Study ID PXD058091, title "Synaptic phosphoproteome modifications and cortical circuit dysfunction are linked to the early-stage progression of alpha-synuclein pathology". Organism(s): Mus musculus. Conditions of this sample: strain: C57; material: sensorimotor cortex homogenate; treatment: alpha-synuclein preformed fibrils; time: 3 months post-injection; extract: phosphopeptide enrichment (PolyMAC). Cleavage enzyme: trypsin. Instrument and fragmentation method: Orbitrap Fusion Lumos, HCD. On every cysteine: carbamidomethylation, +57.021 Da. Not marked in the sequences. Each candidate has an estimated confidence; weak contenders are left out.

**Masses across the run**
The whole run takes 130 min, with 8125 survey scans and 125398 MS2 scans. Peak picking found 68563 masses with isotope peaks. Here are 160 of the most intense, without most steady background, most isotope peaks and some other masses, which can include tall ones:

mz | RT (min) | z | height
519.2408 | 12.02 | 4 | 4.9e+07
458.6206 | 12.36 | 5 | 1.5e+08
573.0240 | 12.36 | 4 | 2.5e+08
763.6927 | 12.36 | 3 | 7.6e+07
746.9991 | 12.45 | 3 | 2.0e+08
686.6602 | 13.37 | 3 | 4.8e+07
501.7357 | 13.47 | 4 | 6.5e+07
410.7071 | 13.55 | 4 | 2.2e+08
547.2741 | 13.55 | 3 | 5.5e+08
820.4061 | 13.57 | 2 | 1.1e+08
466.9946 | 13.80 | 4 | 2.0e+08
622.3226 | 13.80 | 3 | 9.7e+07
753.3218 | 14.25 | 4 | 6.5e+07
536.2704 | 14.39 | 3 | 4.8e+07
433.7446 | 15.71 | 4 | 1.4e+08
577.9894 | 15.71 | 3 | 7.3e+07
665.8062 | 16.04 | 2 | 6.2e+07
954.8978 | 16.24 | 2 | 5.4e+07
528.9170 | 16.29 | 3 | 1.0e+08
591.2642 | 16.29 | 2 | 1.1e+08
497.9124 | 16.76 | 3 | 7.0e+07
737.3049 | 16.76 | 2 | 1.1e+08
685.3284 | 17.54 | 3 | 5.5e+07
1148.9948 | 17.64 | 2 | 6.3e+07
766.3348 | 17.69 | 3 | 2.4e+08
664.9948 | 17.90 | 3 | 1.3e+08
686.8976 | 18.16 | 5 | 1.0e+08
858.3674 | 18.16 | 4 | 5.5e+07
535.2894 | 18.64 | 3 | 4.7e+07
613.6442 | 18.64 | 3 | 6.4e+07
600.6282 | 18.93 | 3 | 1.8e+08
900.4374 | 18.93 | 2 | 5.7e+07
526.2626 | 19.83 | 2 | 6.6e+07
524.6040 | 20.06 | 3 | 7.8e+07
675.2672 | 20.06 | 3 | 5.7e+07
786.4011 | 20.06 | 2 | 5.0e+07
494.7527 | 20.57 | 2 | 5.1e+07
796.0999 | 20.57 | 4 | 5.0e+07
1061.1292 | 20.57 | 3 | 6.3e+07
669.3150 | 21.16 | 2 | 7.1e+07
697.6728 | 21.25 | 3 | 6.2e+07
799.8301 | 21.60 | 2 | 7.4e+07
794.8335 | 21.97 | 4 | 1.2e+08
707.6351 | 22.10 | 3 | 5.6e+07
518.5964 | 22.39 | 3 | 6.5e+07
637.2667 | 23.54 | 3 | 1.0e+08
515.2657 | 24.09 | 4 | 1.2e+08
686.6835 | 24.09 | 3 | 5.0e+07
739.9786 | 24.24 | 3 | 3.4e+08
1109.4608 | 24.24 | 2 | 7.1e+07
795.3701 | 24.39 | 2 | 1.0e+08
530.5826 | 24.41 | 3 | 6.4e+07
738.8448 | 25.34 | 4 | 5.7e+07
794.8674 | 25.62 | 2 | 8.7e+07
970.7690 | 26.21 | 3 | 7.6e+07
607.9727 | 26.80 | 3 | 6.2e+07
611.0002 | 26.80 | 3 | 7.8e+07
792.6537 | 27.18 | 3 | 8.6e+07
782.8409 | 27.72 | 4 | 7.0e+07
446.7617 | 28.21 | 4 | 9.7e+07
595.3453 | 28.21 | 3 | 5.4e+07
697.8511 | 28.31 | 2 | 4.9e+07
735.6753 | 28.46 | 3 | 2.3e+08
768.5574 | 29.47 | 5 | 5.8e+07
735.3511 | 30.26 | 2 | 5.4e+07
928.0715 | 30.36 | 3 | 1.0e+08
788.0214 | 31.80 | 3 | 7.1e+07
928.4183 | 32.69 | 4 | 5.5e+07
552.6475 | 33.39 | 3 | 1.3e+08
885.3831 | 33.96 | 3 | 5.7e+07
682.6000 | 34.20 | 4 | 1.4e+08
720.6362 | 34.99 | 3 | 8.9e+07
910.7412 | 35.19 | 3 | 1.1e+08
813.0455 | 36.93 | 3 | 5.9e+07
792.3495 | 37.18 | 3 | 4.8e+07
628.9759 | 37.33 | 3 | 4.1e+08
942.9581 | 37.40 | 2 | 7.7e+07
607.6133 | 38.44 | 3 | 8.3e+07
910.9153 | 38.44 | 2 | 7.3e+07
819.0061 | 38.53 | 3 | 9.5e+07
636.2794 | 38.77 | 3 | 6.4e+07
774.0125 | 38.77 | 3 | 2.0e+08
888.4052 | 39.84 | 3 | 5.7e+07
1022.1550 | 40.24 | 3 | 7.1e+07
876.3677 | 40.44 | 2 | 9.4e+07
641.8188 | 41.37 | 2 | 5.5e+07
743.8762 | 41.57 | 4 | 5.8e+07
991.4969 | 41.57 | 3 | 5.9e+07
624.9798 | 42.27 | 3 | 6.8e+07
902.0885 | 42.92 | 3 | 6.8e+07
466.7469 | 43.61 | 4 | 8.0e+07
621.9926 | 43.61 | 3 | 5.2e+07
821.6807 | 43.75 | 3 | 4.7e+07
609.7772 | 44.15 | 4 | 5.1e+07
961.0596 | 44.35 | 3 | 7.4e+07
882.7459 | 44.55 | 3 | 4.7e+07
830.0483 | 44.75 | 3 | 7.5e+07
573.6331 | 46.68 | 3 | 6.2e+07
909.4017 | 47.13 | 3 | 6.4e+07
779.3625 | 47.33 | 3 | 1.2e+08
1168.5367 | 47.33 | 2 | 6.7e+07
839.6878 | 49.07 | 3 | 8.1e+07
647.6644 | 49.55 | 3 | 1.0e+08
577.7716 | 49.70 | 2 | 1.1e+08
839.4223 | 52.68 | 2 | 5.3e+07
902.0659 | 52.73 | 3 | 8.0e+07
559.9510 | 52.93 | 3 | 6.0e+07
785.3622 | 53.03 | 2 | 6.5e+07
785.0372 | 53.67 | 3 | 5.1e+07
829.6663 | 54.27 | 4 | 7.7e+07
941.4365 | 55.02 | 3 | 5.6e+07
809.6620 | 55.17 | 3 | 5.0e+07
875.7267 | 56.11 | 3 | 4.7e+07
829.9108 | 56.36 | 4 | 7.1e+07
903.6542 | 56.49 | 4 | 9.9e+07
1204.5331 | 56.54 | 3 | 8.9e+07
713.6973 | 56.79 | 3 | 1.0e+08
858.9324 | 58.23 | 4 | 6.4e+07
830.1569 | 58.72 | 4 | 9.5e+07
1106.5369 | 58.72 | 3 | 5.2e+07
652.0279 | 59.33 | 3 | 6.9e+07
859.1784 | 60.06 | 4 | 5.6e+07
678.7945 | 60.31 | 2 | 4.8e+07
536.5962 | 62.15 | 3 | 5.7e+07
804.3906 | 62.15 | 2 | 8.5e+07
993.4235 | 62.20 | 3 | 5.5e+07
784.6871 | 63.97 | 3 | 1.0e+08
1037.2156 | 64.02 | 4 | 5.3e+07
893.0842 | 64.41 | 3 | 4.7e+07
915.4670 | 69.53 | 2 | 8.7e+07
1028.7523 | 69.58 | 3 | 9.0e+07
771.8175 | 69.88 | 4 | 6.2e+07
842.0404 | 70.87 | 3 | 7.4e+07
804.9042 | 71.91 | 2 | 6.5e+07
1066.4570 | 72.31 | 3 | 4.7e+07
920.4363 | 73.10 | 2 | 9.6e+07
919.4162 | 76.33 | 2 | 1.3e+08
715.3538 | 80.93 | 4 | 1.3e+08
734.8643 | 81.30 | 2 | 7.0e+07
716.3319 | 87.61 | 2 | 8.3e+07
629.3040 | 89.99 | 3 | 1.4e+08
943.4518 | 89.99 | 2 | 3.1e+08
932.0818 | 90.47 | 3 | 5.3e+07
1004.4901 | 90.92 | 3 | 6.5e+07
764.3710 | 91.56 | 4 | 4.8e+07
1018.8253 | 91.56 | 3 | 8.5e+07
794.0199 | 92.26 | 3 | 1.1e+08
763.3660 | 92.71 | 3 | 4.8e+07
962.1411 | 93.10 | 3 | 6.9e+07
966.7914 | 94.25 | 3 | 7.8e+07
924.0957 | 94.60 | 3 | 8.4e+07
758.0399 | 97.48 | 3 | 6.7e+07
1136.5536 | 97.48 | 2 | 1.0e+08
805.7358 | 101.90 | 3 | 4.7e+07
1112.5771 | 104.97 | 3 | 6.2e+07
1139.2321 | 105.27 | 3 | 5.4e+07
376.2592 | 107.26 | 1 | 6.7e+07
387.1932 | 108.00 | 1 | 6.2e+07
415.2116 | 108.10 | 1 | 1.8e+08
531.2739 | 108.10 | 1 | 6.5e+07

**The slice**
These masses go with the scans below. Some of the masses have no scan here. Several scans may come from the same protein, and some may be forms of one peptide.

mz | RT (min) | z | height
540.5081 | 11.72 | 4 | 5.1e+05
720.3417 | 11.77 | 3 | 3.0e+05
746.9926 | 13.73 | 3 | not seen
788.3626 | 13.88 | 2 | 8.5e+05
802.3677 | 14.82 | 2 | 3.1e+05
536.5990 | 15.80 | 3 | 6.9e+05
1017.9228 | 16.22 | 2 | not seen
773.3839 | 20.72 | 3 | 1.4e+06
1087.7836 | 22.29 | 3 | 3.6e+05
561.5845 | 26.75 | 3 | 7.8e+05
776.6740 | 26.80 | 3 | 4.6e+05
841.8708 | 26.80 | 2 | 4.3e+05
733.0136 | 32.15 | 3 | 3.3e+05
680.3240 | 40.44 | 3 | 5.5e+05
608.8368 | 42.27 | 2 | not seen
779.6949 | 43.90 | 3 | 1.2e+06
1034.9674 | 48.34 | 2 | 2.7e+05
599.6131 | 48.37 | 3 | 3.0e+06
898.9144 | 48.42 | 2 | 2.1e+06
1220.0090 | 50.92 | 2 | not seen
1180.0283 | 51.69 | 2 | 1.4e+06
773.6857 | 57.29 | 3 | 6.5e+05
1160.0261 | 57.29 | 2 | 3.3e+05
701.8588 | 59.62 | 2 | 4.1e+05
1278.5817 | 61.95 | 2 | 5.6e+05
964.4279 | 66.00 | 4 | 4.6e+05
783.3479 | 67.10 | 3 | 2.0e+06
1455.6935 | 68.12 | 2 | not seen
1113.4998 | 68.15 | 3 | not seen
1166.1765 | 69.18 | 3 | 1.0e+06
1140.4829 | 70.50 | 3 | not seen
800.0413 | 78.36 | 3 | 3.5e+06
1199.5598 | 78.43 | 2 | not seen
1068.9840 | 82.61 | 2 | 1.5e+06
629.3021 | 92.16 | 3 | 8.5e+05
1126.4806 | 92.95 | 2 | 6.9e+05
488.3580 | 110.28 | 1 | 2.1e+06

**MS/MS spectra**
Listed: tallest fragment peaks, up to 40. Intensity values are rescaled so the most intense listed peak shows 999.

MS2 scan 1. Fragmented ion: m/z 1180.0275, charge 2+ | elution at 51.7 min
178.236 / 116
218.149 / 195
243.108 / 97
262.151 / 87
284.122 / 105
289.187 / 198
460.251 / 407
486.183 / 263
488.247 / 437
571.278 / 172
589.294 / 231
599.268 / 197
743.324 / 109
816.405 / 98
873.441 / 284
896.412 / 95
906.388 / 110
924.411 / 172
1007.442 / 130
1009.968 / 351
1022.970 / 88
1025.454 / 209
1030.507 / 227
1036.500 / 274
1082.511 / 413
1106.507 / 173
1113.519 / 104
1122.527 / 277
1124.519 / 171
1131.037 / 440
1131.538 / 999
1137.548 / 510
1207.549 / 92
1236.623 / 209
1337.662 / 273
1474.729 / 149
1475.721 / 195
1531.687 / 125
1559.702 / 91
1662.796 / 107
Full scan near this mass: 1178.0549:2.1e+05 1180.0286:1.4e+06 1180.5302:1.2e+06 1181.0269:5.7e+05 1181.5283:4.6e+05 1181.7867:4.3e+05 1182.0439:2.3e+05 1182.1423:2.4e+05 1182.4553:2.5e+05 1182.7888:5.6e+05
Annotated peaks: y2 218.149 | internal GNA 243.108 | b3-98 284.122 | y3 289.187 | y5 460.251 | b5-98 486.183 | y6-18 571.278 | y6 589.294 | b6-98 599.268 | y8 816.405 | y9 873.441 | b9-98 924.411 | b10-98 1025.454 | y20-17^2 1030.507 | y10 1036.500 | b11-98 1124.519 | precursor-98^2 1131.037 | precursor-98^2 iso1 1131.538 | y11 1137.548 | y12 1236.623 | y13 1337.662 | y14 1474.729 | y14 iso1 1475.721 | b15-98 1559.702 | y16 1662.796
Rank 1: S[Phospho]DVSDISTHTVTYGNIEGNAAK (80%) or SDVS[Phospho]DISTHTVTYGNIEGNAAK (20%)
Source protein: Glutamate receptor ionotropic, NMDA 2B (Grin2b, Q01097)

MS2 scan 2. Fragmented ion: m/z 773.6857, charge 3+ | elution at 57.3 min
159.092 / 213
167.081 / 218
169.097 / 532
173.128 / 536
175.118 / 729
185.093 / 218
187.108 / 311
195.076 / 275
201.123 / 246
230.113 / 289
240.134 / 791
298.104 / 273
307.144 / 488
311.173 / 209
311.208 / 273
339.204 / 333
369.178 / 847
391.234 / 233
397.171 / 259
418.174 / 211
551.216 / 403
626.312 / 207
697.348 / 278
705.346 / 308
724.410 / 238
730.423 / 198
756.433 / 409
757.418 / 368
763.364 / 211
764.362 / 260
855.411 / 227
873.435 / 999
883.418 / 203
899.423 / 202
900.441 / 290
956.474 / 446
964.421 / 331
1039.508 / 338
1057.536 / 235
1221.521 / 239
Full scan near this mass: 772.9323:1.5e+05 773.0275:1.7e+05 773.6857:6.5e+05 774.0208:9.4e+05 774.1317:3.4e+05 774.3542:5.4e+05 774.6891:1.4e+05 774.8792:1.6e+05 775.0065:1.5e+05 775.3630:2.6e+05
Annotated peaks: y4-17^2 187.108 | internal PAA 240.134 | b3 298.104 | internal VPAA 339.204 | a4 369.178 | b4 397.171 | y7 705.346 | y9-18 855.411 | y9 873.435 | y10-98 956.474 | y11-98 1057.536
Rank 1: [Gln->pyro-Glu]-QADVPAAVTDAAATT[Phospho]PAAEDAATK (85%)
Source protein: Neuromodulin (Gap43, P06837)

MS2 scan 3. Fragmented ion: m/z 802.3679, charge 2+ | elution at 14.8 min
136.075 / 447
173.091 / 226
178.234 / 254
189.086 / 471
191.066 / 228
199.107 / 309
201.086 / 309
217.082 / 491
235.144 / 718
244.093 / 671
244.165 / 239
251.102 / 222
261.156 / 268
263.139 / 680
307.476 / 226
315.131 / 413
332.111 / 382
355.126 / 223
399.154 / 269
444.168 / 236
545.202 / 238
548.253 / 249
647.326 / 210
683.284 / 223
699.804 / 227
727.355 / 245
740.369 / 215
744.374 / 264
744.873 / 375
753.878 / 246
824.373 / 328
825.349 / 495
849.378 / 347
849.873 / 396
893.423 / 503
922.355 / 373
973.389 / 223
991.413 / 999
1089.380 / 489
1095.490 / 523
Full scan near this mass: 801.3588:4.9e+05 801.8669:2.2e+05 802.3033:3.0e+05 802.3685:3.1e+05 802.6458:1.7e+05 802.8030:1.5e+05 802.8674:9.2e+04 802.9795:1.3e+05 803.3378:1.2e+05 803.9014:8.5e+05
Annotated peaks: Imm-Y 136.075 | a2 235.144 | y2 261.156 | b2 263.139 | y7 740.369
Rank 1: VYISS[Phospho]PHSSPAHNK (40%) or VYIS[Phospho]SPHSSPAHNK (20%)
Source protein: WD repeat-containing protein 11 (Wdr11, Q8K1X1), if the peptide is right

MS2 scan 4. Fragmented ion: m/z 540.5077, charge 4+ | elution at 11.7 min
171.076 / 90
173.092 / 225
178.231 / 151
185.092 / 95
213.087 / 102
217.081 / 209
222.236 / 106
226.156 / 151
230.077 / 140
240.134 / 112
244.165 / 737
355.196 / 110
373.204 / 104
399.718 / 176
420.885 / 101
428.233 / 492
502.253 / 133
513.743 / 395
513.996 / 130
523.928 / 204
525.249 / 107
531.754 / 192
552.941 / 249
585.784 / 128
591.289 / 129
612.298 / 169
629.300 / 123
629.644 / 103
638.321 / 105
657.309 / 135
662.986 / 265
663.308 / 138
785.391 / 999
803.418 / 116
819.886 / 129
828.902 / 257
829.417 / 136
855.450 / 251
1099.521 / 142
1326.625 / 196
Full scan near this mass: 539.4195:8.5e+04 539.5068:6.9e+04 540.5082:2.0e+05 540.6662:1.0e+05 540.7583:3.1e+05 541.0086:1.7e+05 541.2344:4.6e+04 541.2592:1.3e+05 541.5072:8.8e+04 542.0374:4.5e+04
Annotated peaks: b2 173.092 | internal SP 185.092 | internal TD 217.081 | y2-18 226.156 | internal DN 230.077 | y2 244.165 | y3-18 355.196 | y3 373.204 | y7^2 399.718 | y8^2 428.233 | y4 502.253 | y15^3 523.928 | y16^3 552.941 | y11^2 585.784 | y18^3 629.300 | y19^3 662.986 | y15^2 785.391 | y16-18^2 819.886 | y16^2 828.902 | y8 855.450 | y10 1099.521
Rank 1: ATTDNSPSSKAEDGPAKEEPK (99%)
Source protein: Neuromodulin (Gap43, P06837)

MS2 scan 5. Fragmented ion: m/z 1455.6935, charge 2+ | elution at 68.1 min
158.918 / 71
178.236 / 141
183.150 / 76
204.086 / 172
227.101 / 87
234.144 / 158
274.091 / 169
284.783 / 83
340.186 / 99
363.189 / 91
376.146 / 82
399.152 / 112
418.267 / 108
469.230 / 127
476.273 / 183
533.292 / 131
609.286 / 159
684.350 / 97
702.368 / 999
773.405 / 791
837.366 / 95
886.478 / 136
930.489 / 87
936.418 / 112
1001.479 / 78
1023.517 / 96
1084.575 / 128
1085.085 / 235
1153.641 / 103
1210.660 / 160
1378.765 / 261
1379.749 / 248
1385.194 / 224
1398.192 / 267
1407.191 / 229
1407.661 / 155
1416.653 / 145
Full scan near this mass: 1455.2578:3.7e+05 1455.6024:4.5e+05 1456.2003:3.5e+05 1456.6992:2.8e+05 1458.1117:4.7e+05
Annotated peaks: internal PE 227.101 | y2 234.144 | internal PEL 340.186 | y3 363.189 | internal PELE 469.230 | y4 476.273 | y6-18 684.350 | y6 702.368 | y7 773.405 | y8 886.478 | y21^2 1084.575 | y21^2 iso1 1085.085 | y11 1153.641 | y12 1210.660 | y14 1378.765
Rank 1: SEEETS[Phospho]PLVTHQNPAGPVAIAPELESK (60%) or S[Phospho]EEETSPLVTHQNPAGPVAIAPELESK (20%) or SEEET[Phospho]SPLVTHQNPAGPVAIAPELESK (5%)
Source protein: Neutral amino acid transporter A (Slc1a4, O35874)

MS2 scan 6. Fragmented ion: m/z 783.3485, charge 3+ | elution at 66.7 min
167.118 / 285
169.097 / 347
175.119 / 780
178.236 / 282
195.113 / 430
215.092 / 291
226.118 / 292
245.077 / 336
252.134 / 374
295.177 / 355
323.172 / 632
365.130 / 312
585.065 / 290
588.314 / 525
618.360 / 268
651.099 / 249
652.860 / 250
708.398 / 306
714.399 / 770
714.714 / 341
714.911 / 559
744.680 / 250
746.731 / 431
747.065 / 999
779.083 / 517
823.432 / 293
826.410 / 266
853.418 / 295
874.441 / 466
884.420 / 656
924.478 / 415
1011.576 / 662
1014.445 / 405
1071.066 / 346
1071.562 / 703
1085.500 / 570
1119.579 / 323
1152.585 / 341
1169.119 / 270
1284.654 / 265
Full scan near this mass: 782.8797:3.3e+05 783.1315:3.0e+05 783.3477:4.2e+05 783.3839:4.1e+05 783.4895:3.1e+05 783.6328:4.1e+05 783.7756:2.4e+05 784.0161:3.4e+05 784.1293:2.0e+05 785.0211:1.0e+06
Annotated peaks: y1 175.119 | y5 708.398 | y6 823.432 | y7 924.478 | y9 1152.585
Rank 1: ENS[Phospho]PHWEHVDLTDIYKER (90%)
Source protein: Glutamate receptor ionotropic, NMDA 2B (Grin2b, Q01097)

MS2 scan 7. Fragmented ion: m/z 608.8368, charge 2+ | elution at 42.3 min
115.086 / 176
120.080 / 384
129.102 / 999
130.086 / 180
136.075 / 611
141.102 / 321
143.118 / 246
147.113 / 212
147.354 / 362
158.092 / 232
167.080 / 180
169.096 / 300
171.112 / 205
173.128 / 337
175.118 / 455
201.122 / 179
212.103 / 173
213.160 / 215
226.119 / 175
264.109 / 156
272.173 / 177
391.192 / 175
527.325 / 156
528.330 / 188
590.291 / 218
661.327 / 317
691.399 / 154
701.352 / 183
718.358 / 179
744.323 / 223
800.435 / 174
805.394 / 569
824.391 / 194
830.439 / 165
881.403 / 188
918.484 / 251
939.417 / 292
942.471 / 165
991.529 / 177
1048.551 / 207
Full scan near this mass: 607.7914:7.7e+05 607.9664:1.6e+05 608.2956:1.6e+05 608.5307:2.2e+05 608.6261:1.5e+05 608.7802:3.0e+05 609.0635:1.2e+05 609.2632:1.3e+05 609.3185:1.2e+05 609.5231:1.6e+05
Annotated peaks: y1-17 158.092 | y1 175.118 | y2 272.173 | y6 590.291 | y7 661.327 | y8 718.358 | y10-18 942.471
Rank 1: KKELGASSSGPR (85%)
Source protein: Uncharacterized protein (3010003L21Rik, Q8C6B6)

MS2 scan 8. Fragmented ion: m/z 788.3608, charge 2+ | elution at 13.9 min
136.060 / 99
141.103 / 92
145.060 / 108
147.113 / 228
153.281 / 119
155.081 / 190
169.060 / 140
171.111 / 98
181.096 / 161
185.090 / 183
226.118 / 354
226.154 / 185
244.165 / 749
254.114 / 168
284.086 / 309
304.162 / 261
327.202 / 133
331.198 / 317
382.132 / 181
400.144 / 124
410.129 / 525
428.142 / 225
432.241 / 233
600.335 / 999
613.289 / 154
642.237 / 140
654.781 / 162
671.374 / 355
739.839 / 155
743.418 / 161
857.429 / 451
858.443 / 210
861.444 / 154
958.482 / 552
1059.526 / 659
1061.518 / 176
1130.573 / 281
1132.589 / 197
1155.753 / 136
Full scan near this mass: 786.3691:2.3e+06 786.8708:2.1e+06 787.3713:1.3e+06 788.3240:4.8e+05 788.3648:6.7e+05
Annotated peaks: internal GS 145.060 | y1 147.113 | b2-18 169.060 | internal SP 185.090 | y2-18 226.154 | y2 244.165 | b3-18 284.086 | y3 331.198 | b5-18 428.142 | y4 432.241 | y6 600.335 | y7 671.374 | y9 857.429 | y10 958.482 | y11 1059.526 | y12 1130.573
Rank 1: EGDGSATTDAAPATSPK (99%)
Source protein: Neuromodulin (Gap43, P06837)

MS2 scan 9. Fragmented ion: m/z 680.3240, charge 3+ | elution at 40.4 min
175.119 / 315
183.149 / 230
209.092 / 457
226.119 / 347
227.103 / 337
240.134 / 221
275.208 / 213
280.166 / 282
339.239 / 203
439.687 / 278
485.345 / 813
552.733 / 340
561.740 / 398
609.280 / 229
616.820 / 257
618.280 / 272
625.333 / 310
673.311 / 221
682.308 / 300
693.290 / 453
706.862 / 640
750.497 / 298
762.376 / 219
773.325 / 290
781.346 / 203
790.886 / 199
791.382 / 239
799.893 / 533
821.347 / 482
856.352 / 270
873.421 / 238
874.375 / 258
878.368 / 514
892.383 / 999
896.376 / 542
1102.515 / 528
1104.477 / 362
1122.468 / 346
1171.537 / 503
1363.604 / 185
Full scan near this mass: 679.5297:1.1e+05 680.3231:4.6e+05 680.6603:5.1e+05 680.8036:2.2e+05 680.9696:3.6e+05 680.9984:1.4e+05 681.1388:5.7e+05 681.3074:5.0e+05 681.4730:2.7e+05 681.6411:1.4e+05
Annotated peaks: y1 175.119 | b2-17 226.119 | b6-17 625.333 | y5 693.290 | y6 821.347 | y7-18 874.375 | y7 892.383 | y9 1102.515 | y10-98 1171.537
Rank 1: NKGQLTKS[Phospho]PLAQMEEER (90%)
Source protein: Septin-7 (Septin7, O55131)

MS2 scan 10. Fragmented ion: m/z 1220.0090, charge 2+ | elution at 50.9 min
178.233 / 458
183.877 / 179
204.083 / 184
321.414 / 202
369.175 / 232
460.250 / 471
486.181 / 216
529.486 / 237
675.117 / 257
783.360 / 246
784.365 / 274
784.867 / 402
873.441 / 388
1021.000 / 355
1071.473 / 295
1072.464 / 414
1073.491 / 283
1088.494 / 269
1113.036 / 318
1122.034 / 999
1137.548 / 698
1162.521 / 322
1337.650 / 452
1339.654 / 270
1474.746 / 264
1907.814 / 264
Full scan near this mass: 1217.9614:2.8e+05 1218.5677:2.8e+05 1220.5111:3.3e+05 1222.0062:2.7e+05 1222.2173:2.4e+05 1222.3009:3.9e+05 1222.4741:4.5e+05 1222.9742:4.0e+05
Annotated peaks: y5 460.250 | b5-98 486.181 | y9 873.441 | y11 1137.548 | y13 1337.650 | y14 1474.746
Rank 1: S[Phospho]DVSDIS[Phospho]THTVTYGNIEGNAAK (60%) or SDVS[Phospho]DIS[Phospho]THTVTYGNIEGNAAK (10%) or S[Phospho]DVSDIST[Phospho]HTVTYGNIEGNAAK (10%)
Source protein: Glutamate receptor ionotropic, NMDA 2B (Grin2b, Q01097), if the peptide is right

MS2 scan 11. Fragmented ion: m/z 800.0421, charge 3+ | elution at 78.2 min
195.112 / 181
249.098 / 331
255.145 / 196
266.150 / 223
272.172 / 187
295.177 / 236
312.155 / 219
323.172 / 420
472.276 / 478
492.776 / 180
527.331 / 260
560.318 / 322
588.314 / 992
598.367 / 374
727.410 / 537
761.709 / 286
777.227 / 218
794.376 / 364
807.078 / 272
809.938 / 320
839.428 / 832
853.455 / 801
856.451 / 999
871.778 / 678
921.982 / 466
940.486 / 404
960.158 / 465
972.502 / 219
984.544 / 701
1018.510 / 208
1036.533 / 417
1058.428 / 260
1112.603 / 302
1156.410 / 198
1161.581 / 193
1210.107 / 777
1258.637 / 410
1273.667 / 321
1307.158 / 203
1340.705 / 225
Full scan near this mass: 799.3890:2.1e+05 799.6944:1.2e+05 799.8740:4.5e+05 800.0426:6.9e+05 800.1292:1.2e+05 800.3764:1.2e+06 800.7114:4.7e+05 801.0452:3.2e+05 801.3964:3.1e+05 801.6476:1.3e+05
Annotated peaks: b2-17 249.098 | y2-17 255.145 | y2 272.172 | y9^2 492.776 | y5 527.331 | y6 598.367 | y7 727.410 | y8-17 839.428 | y8 856.451 | y9 984.544 | y10 1112.603 | y12 1340.705
Rank 1: QHSY[Phospho]DTFVDLQKEEAALAPR (60%) or QHS[Phospho]YDTFVDLQKEEAALAPR (15%) or QHSYDT[Phospho]FVDLQKEEAALAPR (10%)
Source protein: Glutamate receptor ionotropic, NMDA 2B (Grin2b, Q01097)

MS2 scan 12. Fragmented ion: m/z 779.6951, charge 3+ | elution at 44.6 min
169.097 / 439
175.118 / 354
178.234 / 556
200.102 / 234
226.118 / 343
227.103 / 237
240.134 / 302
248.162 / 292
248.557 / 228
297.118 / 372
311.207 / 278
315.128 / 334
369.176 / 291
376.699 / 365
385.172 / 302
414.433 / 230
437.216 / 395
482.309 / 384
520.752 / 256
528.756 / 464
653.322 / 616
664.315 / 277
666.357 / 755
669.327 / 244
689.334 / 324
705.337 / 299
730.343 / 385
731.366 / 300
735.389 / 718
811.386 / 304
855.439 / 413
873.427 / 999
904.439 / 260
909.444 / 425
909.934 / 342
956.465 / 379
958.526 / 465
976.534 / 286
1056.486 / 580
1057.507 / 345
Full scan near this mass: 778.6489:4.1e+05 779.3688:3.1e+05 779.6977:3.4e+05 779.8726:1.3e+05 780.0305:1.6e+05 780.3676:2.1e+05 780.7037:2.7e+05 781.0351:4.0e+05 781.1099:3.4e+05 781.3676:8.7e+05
Annotated peaks: b2 200.102 | internal PAA 240.134 | y2 248.162 | b3-18 297.118 | b3 315.128 | internal PAAE 369.176 | y9^2 437.216 | b7 653.322 | y7 705.337 | y9 873.427 | y10-98 956.465 | y11-98 1057.507
Rank 1: QADVPAAVTDAAATT[Phospho]PAAEDAATK at M+1 (75%)
Source protein: Neuromodulin (Gap43, P06837), if the peptide is right

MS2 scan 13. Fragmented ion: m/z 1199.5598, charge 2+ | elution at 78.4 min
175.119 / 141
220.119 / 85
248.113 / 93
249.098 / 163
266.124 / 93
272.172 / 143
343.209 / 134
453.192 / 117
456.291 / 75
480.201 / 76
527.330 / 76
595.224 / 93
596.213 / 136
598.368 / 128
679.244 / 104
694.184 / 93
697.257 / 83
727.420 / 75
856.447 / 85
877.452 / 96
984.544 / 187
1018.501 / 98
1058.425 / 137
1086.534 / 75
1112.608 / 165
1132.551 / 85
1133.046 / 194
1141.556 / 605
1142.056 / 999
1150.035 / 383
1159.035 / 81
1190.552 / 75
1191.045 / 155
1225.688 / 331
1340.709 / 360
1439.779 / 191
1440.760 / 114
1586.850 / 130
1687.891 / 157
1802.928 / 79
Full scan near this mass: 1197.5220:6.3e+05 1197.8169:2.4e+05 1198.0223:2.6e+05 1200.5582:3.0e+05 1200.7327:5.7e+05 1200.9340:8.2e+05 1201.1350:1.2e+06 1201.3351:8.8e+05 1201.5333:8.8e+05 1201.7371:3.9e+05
Annotated peaks: y1 175.119 | b2-18 248.113 | b2-17 249.098 | b2 266.124 | y2 272.172 | y3 343.209 | y4 456.291 | y5 527.330 | y6 598.368 | b5-17 694.184 | y8 856.447 | y9 984.544 | y19-98^2 1086.534 | y10 1112.608 | precursor-18^2 1190.552 | precursor-17^2 1191.045 | y11 1225.688 | y12 1340.709 | y13 1439.779 | y14 1586.850 | y15 1687.891 | y16 1802.928
Rank 1: QHS[Phospho]YDTFVDLQKEEAALAPR (90%) or QHSY[Phospho]DTFVDLQKEEAALAPR (5%)
Source protein: Glutamate receptor ionotropic, NMDA 2B (Grin2b, Q01097)

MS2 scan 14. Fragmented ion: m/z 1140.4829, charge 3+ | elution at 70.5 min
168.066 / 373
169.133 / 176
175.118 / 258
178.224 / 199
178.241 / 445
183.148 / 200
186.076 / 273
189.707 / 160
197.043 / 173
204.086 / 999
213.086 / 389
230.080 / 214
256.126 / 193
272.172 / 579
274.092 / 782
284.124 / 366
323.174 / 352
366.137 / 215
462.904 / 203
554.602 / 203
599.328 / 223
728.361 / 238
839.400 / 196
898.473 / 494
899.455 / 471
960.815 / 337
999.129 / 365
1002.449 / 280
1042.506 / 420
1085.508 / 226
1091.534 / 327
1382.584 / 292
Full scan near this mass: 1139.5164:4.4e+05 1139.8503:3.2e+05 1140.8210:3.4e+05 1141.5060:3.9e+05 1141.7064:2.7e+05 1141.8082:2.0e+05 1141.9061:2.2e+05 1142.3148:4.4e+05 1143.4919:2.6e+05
Annotated peaks: y1 175.118 | b2 230.080 | y2 272.172 | y5 599.328 | y6 728.361 | y8 898.473
Rank 1: NDPDAGKEFEQIEQLKS[Phospho]DDS[Phospho]N[Deamidated]GIENNVPR (50%)
Source protein: Embigin (Emb, P21995), if the peptide is right

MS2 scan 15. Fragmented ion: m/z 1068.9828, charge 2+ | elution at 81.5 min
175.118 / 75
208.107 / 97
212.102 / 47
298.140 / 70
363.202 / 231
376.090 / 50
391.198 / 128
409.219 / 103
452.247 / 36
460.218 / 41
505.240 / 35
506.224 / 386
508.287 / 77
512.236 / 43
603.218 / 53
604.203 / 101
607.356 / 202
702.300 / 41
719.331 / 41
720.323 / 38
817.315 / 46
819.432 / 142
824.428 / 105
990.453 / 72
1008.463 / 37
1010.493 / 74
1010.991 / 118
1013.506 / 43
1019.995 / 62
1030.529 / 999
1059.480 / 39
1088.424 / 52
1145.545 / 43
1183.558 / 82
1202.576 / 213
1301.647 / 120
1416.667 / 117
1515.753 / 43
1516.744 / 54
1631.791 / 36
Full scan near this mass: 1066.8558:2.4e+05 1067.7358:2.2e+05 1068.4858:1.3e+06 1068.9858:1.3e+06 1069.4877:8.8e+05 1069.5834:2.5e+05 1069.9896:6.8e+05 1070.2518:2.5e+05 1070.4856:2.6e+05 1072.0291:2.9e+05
Annotated peaks: y1 175.118 | b2-18 208.107 | internal PN 212.102 | b3-17 376.090 | y3 409.219 | y4 508.287 | b5-18 603.218 | b5-17 604.203 | y5 607.356 | b7-18 817.315 | y7 819.432 | b10-98 1008.463 | y9-17 1013.506 | y9 1030.529 | precursor-18^2 1059.480 | b10-18 1088.424 | y10 1145.545 | y11 1202.576 | y12 1301.647 | y13 1416.667 | y14 1515.753 | y14 iso1 1516.744
Rank 1: QPS[Phospho]LDVDVGDPNPDVVSFR at M+1 (90%)
Source protein: Dual specificity calcium/calmodulin-dependent 3',5'-cyclic nucleotide phosphodiesterase 1B (Pde1b, Q01065)

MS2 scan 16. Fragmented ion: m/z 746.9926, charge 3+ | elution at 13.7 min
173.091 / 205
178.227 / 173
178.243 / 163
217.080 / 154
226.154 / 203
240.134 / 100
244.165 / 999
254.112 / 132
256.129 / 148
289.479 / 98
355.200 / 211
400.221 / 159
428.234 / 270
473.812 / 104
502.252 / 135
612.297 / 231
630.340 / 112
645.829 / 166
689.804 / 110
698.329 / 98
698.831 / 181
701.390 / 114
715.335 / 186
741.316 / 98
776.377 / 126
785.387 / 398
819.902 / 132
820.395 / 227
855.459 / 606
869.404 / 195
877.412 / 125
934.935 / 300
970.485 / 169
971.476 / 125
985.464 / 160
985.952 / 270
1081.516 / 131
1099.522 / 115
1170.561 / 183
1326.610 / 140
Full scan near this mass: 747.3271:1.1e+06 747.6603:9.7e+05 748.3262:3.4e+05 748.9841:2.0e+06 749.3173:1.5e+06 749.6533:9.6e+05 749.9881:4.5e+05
Relative to scan 4, this peptide measures about 79.95 Da heavier. Recurring here: scan 4's b2, y2, y4, y8, y8^2, y10 and y15^2.
Annotated peaks: b2 173.091 | internal TD 217.080 | y2-18 226.154 | y2 244.165 | b3-18 256.129 | y3-18 355.200 | internal PSSK 400.221 | y8^2 428.234 | y4 502.252 | y5 630.340 | y6 701.390 | precursor-17^3 741.316 | y15-18^2 776.377 | y15^2 785.387 | y16-98^2 819.902 | b17-98^2 820.395 | y8 855.459 | y9 970.485 | y10-18 1081.516 | y10 1099.522 | y11 1170.561
Rank 1: ATTDNS[Phospho]PSSKAEDGPAKEEPK (85%)
Source protein: Neuromodulin (Gap43, P06837)

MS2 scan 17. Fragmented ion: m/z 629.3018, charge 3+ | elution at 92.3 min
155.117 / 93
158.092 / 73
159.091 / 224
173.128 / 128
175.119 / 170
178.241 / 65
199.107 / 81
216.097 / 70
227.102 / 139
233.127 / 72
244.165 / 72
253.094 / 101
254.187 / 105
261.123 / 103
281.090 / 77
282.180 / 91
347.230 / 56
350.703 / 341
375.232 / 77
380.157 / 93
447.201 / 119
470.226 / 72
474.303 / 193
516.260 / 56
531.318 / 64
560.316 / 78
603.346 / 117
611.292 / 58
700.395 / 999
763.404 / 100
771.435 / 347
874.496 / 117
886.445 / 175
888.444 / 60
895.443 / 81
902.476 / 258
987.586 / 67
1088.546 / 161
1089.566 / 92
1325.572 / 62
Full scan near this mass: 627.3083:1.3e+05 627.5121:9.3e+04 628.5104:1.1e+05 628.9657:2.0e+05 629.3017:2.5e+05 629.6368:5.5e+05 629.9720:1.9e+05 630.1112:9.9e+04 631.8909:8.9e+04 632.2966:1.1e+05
Annotated peaks: y1-17 158.092 | Imm-W 159.091 | y1 175.119 | internal TP 199.107 | internal PE 227.102 | internal PY-28 233.127 | a2 253.094 | internal PY 261.123 | b2 281.090 | b3-98 282.180 | y6^2 350.703 | y3 375.232 | b3 380.157 | internal PYW 447.201 | y4 474.303 | y5 603.346 | y6 700.395 | y7 771.435 | b8-98 886.445 | y8 902.476 | y9 1088.546
Rank 1: S[Phospho]LVGTPYWMAPEVISR (95%)
Source protein: Serine/threonine-protein kinase PAK 5 (Pak5, Q8C015) (or a close relative)

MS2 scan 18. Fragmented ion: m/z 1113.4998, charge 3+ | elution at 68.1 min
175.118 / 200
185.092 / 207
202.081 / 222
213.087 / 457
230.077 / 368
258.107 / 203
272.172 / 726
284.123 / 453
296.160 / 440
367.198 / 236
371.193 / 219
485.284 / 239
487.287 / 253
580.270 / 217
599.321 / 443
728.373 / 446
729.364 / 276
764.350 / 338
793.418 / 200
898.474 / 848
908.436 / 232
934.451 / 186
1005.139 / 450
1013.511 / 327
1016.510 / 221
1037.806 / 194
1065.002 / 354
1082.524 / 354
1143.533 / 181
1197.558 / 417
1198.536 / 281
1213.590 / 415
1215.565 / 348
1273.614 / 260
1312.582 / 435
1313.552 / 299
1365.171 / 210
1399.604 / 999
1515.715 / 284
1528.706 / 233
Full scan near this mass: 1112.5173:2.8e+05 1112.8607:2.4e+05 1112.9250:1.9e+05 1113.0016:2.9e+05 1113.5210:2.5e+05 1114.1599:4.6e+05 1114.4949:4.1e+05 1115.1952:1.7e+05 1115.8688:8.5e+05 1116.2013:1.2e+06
Annotated peaks: y1 175.118 | a2 202.081 | b2 230.077 | y2 272.172 | internal PDA 284.123 | internal EQI 371.193 | y4 485.284 | y5 599.321 | y6 728.373 | y8 898.474 | y10-17 1082.524 | y11-17 1197.558 | y12-17 1312.582
Rank 1: NDPDAGKEFEQIEQLKS[Phospho]DDSNGIENNVPR (60%) or NDPDAGKEFEQIEQLKSDDS[Phospho]NGIENNVPR (30%)
Source protein: Embigin (Emb, P21995)

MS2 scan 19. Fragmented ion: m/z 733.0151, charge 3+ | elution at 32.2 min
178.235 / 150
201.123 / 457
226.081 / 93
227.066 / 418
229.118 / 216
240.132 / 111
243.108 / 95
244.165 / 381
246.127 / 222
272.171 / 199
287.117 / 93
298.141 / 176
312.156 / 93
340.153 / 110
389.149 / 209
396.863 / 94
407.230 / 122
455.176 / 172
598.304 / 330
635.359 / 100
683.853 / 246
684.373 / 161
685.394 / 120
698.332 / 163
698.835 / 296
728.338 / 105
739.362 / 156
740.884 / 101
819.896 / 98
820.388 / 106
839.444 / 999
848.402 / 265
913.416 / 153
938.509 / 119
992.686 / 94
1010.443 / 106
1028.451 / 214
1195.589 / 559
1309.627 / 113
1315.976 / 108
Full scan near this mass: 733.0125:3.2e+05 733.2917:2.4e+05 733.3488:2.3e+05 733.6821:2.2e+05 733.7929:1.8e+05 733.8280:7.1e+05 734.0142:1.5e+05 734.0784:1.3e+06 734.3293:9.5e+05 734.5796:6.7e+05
Annotated peaks: a2 201.123 | b2 229.118 | internal NQ 243.108 | y2 272.171 | b3 389.149 | y10^2 598.304 | y12^2 698.835 | y14^2 819.896 | y7 839.444 | y15^2 848.402 | y8 938.509 | y10 1195.589 | y11 1309.627
Rank 1: DICIGNQSNPCVPNNKNPR (99%)
Source protein: Glutamate receptor ionotropic, NMDA 2B (Grin2b, Q01097)

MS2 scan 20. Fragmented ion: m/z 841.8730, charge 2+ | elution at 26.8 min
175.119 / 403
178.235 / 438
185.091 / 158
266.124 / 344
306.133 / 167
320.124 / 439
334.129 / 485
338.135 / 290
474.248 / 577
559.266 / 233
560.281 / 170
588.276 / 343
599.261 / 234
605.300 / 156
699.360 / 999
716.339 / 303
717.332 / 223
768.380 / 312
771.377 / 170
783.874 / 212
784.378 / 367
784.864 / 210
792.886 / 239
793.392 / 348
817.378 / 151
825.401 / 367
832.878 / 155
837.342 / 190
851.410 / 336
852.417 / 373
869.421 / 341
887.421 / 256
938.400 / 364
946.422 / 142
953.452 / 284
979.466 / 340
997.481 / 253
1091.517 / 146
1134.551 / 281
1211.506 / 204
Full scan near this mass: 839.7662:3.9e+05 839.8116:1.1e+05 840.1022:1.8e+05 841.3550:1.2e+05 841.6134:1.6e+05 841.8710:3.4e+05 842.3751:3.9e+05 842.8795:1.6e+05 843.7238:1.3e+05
Annotated peaks: y1 175.119 | internal HQ 266.124 | b3-18 320.124 | b3 338.135 | y4 474.248 | a5 560.281 | b5 588.276 | y6 699.360 | b6 716.339 | y7-98 768.380 | precursor-98^2 792.886 | precursor-98^2 iso1 793.392 | b7 817.378 | y8-98 869.421 | y9-98 997.481 | y10-98 1134.551
Rank 1: SSYLHQTS[Phospho]PQPAMR (98%)
Source protein: Serine/threonine-protein kinase PAK 5 (Pak5, Q8C015)

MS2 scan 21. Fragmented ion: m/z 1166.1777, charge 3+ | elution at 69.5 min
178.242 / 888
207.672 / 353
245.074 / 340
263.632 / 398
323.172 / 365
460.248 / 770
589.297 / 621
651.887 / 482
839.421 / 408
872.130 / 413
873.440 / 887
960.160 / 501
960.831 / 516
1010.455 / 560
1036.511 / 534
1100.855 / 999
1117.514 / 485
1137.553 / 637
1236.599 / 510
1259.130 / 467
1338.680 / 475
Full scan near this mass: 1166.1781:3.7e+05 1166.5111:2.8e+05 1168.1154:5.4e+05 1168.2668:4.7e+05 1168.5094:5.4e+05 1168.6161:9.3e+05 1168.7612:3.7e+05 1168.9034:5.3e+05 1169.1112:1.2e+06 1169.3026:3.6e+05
Annotated peaks: y5 460.248 | y6 589.297 | y9 873.440 | y10 1036.511 | y11 1137.553 | y12 1236.599
Rank 1: YS[Phospho]GHDDLIRS[Phospho]DVSDISTHTVTYGNIEGNAAK at M+1 (5%) or YSGHDDLIRS[Phospho]DVS[Phospho]DISTHTVTYGNIEGNAAK at M+1 (5%) or YS[Phospho]GHDDLIRSDVS[Phospho]DISTHTVTYGNIEGNAAK at M+1 (5%) or YSGHDDLIRS[Phospho]DVSDIS[Phospho]THTVTYGNIEGNAAK at M+1 (5%)
Source protein: Glutamate receptor ionotropic, NMDA 2B (Grin2b, Q01097), if the peptide is right

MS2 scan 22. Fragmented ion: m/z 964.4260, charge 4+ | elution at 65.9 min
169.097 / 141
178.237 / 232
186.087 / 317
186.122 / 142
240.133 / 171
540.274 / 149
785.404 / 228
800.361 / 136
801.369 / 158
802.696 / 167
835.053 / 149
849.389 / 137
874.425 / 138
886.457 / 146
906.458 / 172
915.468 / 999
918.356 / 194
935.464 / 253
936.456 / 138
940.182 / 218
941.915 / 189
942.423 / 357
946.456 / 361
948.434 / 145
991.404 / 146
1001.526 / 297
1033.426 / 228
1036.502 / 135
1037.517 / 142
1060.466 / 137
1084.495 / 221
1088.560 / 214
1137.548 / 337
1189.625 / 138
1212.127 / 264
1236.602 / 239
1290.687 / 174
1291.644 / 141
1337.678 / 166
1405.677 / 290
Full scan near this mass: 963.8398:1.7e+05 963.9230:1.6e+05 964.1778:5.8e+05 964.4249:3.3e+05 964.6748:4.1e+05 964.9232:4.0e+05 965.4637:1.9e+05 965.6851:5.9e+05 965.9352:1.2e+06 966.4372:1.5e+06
Annotated peaks: b14-98^2 800.361 | b17-17^2 991.404 | y10 1036.502 | y11 1137.548 | y12 1236.602 | y13 1337.678
Rank 1: S[Phospho]DRYSGHDDLIRSDVSDIS[Phospho]THTVTYGNIEGNAAK at M+1 (15%) or S[Phospho]DRYSGHDDLIRSDVS[Phospho]DISTHTVTYGNIEGNAAK at M+1 (10%) or S[Phospho]DRYSGHDDLIRSDVSDIST[Phospho]HTVTYGNIEGNAAK at M+1 (5%)
Source protein: Glutamate receptor ionotropic, NMDA 2B (Grin2b, Q01097), if the peptide is right

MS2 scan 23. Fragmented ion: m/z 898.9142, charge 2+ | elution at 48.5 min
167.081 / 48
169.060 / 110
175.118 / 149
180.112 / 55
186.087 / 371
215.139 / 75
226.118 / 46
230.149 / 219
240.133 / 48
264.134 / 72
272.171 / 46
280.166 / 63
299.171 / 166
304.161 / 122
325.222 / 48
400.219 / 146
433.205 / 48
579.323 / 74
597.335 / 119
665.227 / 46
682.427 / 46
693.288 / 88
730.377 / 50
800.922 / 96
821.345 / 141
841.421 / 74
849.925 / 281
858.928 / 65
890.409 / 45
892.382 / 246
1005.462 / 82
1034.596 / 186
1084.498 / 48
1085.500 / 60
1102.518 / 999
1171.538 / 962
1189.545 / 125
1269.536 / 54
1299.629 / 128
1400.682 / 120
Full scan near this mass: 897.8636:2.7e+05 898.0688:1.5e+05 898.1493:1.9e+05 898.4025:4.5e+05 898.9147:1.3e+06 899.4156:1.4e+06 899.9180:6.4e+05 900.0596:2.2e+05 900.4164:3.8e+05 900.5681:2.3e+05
Against scan 9, this peptide measures about 242.14 Da lighter. Shared peaks include that scan's y1, y5, y6, y7 and y9.
Annotated peaks: b2-17 169.060 | y1 175.118 | b2 186.087 | internal LT 215.139 | internal TK 230.149 | b3 299.171 | y2 304.161 | b4 400.219 | y3 433.205 | b6-98 597.335 | y5 693.288 | y6 821.345 | precursor-98^2 849.925 | precursor-17^2 890.409 | y7 892.382 | y8 1005.462 | y9-17 1085.500 | y9 1102.518 | y10-98 1171.538 | y11-98 1299.629 | y12-98 1400.682
Rank 1: GQLTKS[Phospho]PLAQMEEER (99%)
Source protein: Septin-7 (Septin7, O55131)

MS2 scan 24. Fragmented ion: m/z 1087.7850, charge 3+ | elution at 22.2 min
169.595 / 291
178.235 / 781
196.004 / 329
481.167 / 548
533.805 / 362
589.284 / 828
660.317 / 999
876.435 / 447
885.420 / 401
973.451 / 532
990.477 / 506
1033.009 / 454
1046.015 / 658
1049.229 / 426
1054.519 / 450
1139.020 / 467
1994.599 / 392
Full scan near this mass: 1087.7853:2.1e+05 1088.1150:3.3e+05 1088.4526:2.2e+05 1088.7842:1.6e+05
Annotated peaks: y5 589.284 | y6 660.317 | y17-18^2 876.435 | y17^2 885.420 | y21-98^2 1054.519 | y22^2 1139.020
Rank 1: EGDGS[Phospho]ATTDAAPATS[Phospho]PKAEEPSKAGDAPSEEK (20%) or EGDGSAT[Phospho]TDAAPATS[Phospho]PKAEEPSKAGDAPSEEK (10%) or EGDGSATT[Phospho]DAAPATS[Phospho]PKAEEPSKAGDAPSEEK (10%) or EGDGS[Phospho]ATTDAAPATSPKAEEPS[Phospho]KAGDAPSEEK (5%)
Source protein: Neuromodulin (Gap43, P06837), if the peptide is right

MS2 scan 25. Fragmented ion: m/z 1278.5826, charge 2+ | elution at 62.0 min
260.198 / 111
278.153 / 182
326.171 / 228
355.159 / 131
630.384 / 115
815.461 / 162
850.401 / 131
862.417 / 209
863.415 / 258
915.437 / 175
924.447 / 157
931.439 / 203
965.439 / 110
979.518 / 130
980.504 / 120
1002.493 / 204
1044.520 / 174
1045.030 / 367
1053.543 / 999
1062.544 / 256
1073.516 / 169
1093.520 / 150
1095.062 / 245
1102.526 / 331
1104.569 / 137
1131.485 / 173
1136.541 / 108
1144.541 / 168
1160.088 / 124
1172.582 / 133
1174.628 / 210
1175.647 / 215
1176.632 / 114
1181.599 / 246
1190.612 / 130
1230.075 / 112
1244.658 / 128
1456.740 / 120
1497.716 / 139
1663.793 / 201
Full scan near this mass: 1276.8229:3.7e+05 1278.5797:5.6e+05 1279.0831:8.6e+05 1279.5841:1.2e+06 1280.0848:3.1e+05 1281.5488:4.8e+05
Annotated peaks: y2 260.198 | y5 630.384 | y7 815.461 | b10-98 1002.493 | y18-18^2 1044.520 | y18-18^2 iso1 1045.030 | y19-17^2 1093.520 | y10 1174.628
Rank 1: ATT[Phospho]PPNQGRPDS[Phospho]PVYANLQELK (30%) or AT[Phospho]TPPNQGRPDS[Phospho]PVYANLQELK (15%) or AT[Phospho]T[Phospho]PPNQGRPDSPVYANLQELK (10%)
Source protein: Rho GTPase-activating protein 12 (Arhgap12, Q8C0D4), if the peptide is right

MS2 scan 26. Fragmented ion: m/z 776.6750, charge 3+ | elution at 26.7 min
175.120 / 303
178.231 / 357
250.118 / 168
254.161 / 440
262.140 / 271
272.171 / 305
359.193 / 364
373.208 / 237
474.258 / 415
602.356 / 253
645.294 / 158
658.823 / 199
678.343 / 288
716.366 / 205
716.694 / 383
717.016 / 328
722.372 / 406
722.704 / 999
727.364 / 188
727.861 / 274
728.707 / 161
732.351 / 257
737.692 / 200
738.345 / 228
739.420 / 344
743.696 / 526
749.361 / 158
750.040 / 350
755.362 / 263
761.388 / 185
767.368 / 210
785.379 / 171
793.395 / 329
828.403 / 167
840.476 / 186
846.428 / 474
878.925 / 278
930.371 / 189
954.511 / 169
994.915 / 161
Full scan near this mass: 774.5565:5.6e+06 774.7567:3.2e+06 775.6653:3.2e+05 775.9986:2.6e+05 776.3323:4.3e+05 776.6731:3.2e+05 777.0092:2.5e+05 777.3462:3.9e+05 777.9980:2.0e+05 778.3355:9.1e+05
Annotated peaks: y1 175.120 | y5 602.356 | y11^2 658.823 | y6 739.420 | y14-64^2 761.388 | y14^2 793.395 | y7 840.476 | y8 954.511
Rank 1: QSVM[Oxidation]NS[Phospho]PTATM[Oxidation]NNTHSNILR (70%) or QS[Phospho]VM[Oxidation]NSPTATM[Oxidation]NNTHSNILR (20%)
Source protein: Glutamate receptor ionotropic, NMDA 2B (Grin2b, Q01097)

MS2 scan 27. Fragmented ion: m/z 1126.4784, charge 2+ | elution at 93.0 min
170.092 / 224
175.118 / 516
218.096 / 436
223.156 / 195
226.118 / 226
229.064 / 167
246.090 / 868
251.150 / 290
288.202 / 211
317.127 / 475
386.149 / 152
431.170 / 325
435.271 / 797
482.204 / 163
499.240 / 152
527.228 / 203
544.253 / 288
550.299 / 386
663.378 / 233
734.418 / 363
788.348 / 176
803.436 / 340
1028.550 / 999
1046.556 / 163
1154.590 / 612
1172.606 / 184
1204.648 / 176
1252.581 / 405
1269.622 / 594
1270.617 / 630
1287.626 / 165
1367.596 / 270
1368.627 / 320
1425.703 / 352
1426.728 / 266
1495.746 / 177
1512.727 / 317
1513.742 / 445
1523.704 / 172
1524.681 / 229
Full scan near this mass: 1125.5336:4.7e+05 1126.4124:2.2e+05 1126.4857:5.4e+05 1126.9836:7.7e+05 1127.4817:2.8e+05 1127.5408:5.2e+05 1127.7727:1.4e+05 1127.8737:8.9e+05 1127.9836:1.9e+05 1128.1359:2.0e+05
Annotated peaks: y1 175.118 | a2 218.096 | internal PQ 226.118 | b2-17 229.064 | b2 246.090 | y2 288.202 | b3 317.127 | b4 431.170 | y3 435.271 | b5-17 527.228 | b5 544.253 | y4 550.299 | y5 663.378 | y6 734.418 | y7-98 803.436 | y9-98 1028.550 | y11-98 1252.581 | y12-98 1367.596
Rank 1: NMANLSGVN[Deamidated]GS[Phospho]PQS[Phospho]ALDFIR (90%)
Source protein: Glutamate receptor ionotropic, NMDA 2B (Grin2b, Q01097)

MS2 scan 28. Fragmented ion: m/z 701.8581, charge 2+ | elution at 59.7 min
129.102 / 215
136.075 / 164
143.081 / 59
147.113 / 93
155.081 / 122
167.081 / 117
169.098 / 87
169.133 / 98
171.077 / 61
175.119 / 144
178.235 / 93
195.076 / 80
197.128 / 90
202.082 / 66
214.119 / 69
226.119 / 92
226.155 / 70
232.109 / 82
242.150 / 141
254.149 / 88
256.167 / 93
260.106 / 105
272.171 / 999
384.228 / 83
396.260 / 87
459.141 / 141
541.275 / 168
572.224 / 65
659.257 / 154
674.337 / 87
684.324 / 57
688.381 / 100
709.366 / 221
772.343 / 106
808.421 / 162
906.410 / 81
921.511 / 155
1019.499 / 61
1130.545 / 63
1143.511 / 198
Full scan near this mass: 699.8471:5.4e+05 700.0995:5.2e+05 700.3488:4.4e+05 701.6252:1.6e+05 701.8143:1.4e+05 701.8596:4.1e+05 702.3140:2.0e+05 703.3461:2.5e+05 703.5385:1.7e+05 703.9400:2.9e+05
Annotated peaks: b2 143.081 | internal PG 155.081 | y1 175.119 | internal LQ 242.150 | b3 256.167 | y2 272.171 | b4 384.228 | y5 541.275 | y7-98 709.366 | y8-98 808.421 | y8 906.410 | y9-98 921.511 | y9 1019.499 | y10-17 1130.545
Rank 1: AALQLVVS[Phospho]PGDPR (99%)
Source protein: Serine/threonine-protein kinase PAK 5 (Pak5, Q8C015)

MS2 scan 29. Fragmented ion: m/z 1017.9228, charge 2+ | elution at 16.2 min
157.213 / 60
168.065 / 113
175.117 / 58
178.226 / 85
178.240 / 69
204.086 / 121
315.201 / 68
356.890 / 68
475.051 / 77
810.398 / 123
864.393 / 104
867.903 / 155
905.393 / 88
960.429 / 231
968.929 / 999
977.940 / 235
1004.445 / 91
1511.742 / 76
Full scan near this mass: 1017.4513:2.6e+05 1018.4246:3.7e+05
Annotated peaks: y1 175.117 | y15-98^2 810.398 | b7 864.393 | y16-98^2 867.903 | y9 905.393 | precursor-98^2 968.929 | y10 1004.445
Rank 1: SDDFKRDS[Phospho]VSGGGPCTNR (85%)
Source protein: Glutamate receptor ionotropic, NMDA 2B (Grin2b, Q01097)

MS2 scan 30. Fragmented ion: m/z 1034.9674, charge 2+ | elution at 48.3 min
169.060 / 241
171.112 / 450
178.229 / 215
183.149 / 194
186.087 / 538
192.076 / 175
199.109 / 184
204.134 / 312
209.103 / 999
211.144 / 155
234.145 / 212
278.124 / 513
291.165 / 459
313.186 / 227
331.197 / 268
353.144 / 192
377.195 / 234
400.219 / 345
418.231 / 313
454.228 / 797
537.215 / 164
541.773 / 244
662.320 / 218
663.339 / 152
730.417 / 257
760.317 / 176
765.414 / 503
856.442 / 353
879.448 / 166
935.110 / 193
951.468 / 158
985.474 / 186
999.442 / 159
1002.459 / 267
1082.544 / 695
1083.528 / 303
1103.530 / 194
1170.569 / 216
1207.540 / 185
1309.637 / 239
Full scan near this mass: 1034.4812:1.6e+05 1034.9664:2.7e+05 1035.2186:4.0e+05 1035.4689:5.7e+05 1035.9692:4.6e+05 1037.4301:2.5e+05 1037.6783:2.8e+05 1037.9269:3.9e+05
Annotated peaks: y2 204.134 | b2 209.103 | b3-98 278.124 | y3 291.165 | b4-98 377.195 | y4 454.228 | b7-98 662.320 | y7 765.414 | y8 879.448 | y18^2 999.442 | y12 1309.637
Rank 1: AHS[Phospho]VN[Deamidated]GITEEANPTIYSGK (90%)
Source protein: Cold shock domain-containing protein E1 (Csde1, Q91W50)

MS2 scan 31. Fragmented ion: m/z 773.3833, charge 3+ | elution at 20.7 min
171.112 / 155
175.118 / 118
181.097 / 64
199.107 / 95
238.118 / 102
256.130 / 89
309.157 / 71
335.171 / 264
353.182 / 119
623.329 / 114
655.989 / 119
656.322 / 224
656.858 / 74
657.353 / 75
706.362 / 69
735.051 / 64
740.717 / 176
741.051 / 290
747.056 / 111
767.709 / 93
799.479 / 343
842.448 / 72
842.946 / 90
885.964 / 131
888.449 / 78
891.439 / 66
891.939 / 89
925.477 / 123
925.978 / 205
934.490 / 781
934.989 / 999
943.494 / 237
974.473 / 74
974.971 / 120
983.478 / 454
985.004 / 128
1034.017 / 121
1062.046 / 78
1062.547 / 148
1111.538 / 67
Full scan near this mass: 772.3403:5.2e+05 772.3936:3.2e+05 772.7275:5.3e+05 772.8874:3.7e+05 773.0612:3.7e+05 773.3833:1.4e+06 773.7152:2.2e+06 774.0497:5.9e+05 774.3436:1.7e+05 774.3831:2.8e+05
Annotated peaks: internal AV 171.112 | y1 175.118 | internal PT-18 181.097 | internal PT 199.107 | internal GPT-18 238.118 | internal GPT 256.130 | b4-18 335.171 | b4 353.182 | y14-98^2 656.858 | precursor-98^3 740.717 | precursor-98^3 iso1 741.051 | precursor-17^3 767.709 | y8 799.479 | y18-98^2 842.448 | y18-98^2 iso1 842.946 | y19-98^2 885.964 | y18^2 891.439 | y18^2 iso1 891.939 | y20-98^2 934.490 | y20-98^2 iso1 934.989 | y20-18^2 974.473 | y20-17^2 974.971 | y20^2 983.478 | y21-98^2 985.004 | y23-98^2 1062.046 | y23-98^2 iso1 1062.547
Rank 1: PGPTPSGTNVGSSGRS[Phospho]PSKAVAAR (70%) or PGPTPSGTNVGS[Phospho]SGRSPSKAVAAR (10%) or PGPTPSGTNVGSS[Phospho]GRSPSKAVAAR (10%)
Source protein: Protein transport protein Sec61 subunit beta (Sec61b, Q9CQS8)

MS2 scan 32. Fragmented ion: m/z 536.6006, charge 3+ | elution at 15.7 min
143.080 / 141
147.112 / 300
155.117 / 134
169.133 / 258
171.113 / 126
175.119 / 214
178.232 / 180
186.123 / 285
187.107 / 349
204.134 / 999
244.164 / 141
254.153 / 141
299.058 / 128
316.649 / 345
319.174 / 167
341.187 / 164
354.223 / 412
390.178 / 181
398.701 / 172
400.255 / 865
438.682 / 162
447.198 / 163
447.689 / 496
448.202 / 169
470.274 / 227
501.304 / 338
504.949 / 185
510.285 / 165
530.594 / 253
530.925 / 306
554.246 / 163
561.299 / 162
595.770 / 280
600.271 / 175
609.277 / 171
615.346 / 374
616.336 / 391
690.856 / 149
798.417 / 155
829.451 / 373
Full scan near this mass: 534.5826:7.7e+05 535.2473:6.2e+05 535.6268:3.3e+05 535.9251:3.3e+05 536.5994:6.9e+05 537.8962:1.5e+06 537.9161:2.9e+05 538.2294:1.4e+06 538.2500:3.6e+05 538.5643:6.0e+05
Annotated peaks: no ion series assigned
Rank 1: not identified

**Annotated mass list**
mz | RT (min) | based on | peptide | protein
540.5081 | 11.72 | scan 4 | ATTDNSPSSKAEDGPAKEEPK | Gap43
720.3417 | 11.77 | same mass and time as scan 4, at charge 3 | ATTDNSPSSKAEDGPAKEEPK | Gap43
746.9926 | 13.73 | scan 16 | ATTDNS[Phospho]PSSKAEDGPAKEEPK | Gap43
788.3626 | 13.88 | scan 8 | EGDGSATTDAAPATSPK | Gap43
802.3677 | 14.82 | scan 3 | VYISS[Phospho]PHSSPAHNK (only a guess) | Wdr11, if the peptide is right
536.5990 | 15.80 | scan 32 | unlabelled | -
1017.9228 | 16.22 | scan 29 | SDDFKRDS[Phospho]VSGGGPCTNR | Grin2b
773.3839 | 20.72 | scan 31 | PGPTPSGTNVGSSGRS[Phospho]PSKAVAAR (site uncertain) | Sec61b
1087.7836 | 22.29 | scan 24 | EGDGS[Phospho]ATTDAAPATS[Phospho]PKAEEPSKAGDAPSEEK (only a guess) | Gap43, if the peptide is right
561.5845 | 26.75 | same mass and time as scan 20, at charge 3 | SSYLHQTS[Phospho]PQPAMR | Pak5
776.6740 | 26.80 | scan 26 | QSVM[Oxidation]NS[Phospho]PTATM[Oxidation]NNTHSNILR (site uncertain) | Grin2b
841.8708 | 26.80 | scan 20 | SSYLHQTS[Phospho]PQPAMR | Pak5
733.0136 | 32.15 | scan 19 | DICIGNQSNPCVPNNKNPR | Grin2b
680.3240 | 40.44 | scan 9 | NKGQLTKS[Phospho]PLAQMEEER | Septin7
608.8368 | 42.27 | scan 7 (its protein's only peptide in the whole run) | KKELGASSSGPR | Uncharacterized protein (Q8C6B6) (rests on one peptide)
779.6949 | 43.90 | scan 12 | QADVPAAVTDAAATT[Phospho]PAAEDAATK at M+1 (uncertain) | Gap43, if the peptide is right
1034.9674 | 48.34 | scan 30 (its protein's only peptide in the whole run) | AHS[Phospho]VN[Deamidated]GITEEANPTIYSGK | Csde1 (rests on one peptide)
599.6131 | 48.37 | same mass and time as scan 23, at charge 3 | GQLTKS[Phospho]PLAQMEEER | Septin7
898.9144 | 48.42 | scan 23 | GQLTKS[Phospho]PLAQMEEER | Septin7
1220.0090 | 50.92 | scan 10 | S[Phospho]DVSDIS[Phospho]THTVTYGNIEGNAAK (uncertain) | Grin2b, if the peptide is right
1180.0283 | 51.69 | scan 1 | S[Phospho]DVSDISTHTVTYGNIEGNAAK (site uncertain) | Grin2b
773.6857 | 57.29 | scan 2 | [Gln->pyro-Glu]-QADVPAAVTDAAATT[Phospho]PAAEDAATK | Gap43
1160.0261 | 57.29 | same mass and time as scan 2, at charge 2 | [Gln->pyro-Glu]-QADVPAAVTDAAATT[Phospho]PAAEDAATK | Gap43
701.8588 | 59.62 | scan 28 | AALQLVVS[Phospho]PGDPR | Pak5
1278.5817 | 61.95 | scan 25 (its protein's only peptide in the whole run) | ATT[Phospho]PPNQGRPDS[Phospho]PVYANLQELK (only a guess) | Arhgap12, if the peptide is right (rests on one peptide)
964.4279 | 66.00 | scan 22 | S[Phospho]DRYSGHDDLIRSDVSDIS[Phospho]THTVTYGNIEGNAAK at M+1 (only a guess) | Grin2b, if the peptide is right
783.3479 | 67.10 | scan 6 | ENS[Phospho]PHWEHVDLTDIYKER | Grin2b
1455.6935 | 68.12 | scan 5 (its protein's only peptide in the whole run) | SEEETS[Phospho]PLVTHQNPAGPVAIAPELESK (site uncertain) | Slc1a4 (rests on one peptide)
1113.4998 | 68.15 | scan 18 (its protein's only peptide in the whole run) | NDPDAGKEFEQIEQLKS[Phospho]DDSNGIENNVPR (site uncertain) | Emb (rests on one peptide)
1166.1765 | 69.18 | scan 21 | YS[Phospho]GHDDLIRS[Phospho]DVSDISTHTVTYGNIEGNAAK at M+1 (only a guess) | Grin2b, if the peptide is right
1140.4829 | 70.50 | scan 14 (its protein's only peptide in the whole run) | NDPDAGKEFEQIEQLKS[Phospho]DDS[Phospho]N[Deamidated]GIENNVPR (uncertain) | Emb, if the peptide is right (rests on one peptide)
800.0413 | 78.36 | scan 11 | QHSY[Phospho]DTFVDLQKEEAALAPR (site uncertain) | Grin2b
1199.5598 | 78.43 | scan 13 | QHS[Phospho]YDTFVDLQKEEAALAPR (site uncertain) | Grin2b
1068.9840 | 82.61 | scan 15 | QPS[Phospho]LDVDVGDPNPDVVSFR at M+1 | Pde1b
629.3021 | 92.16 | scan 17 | S[Phospho]LVGTPYWMAPEVISR | Pak5 (or a close relative)
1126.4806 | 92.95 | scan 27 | NMANLSGVN[Deamidated]GS[Phospho]PQS[Phospho]ALDFIR | Grin2b
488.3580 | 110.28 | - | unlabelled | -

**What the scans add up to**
- Scans 1, 6, 11, 13, 19, 26, 27 and 29: 7 peptides of Glutamate receptor ionotropic, NMDA 2B (Grin2b, Q01097). These scans cover residues 881-900, 907-926, 1058-1079, 1141-1176, 1301-1320 and 1443-1461 of its 1482 residues. Scans 10, 21 and 22 may belong here too.
- Scans 2, 4, 8 and 16: 3 peptides of Neuromodulin (Gap43, P06837). These scans cover residues 82-98 and 137-181 of its 227 residues. Scans 12 and 24 may belong here too.
- Scans 9 and 23: 2 peptides of Septin-7 (Septin7, O55131). These scans cover residues 326-342 of its 436 residues.
- Scans 17, 20 and 28: 3 peptides of Serine/threonine-protein kinase PAK 5 (Pak5, Q8C015). These scans cover residues 270-283, 434-446 and 602-617 of its 719 residues. 1 of the peptides could also come from a close relative.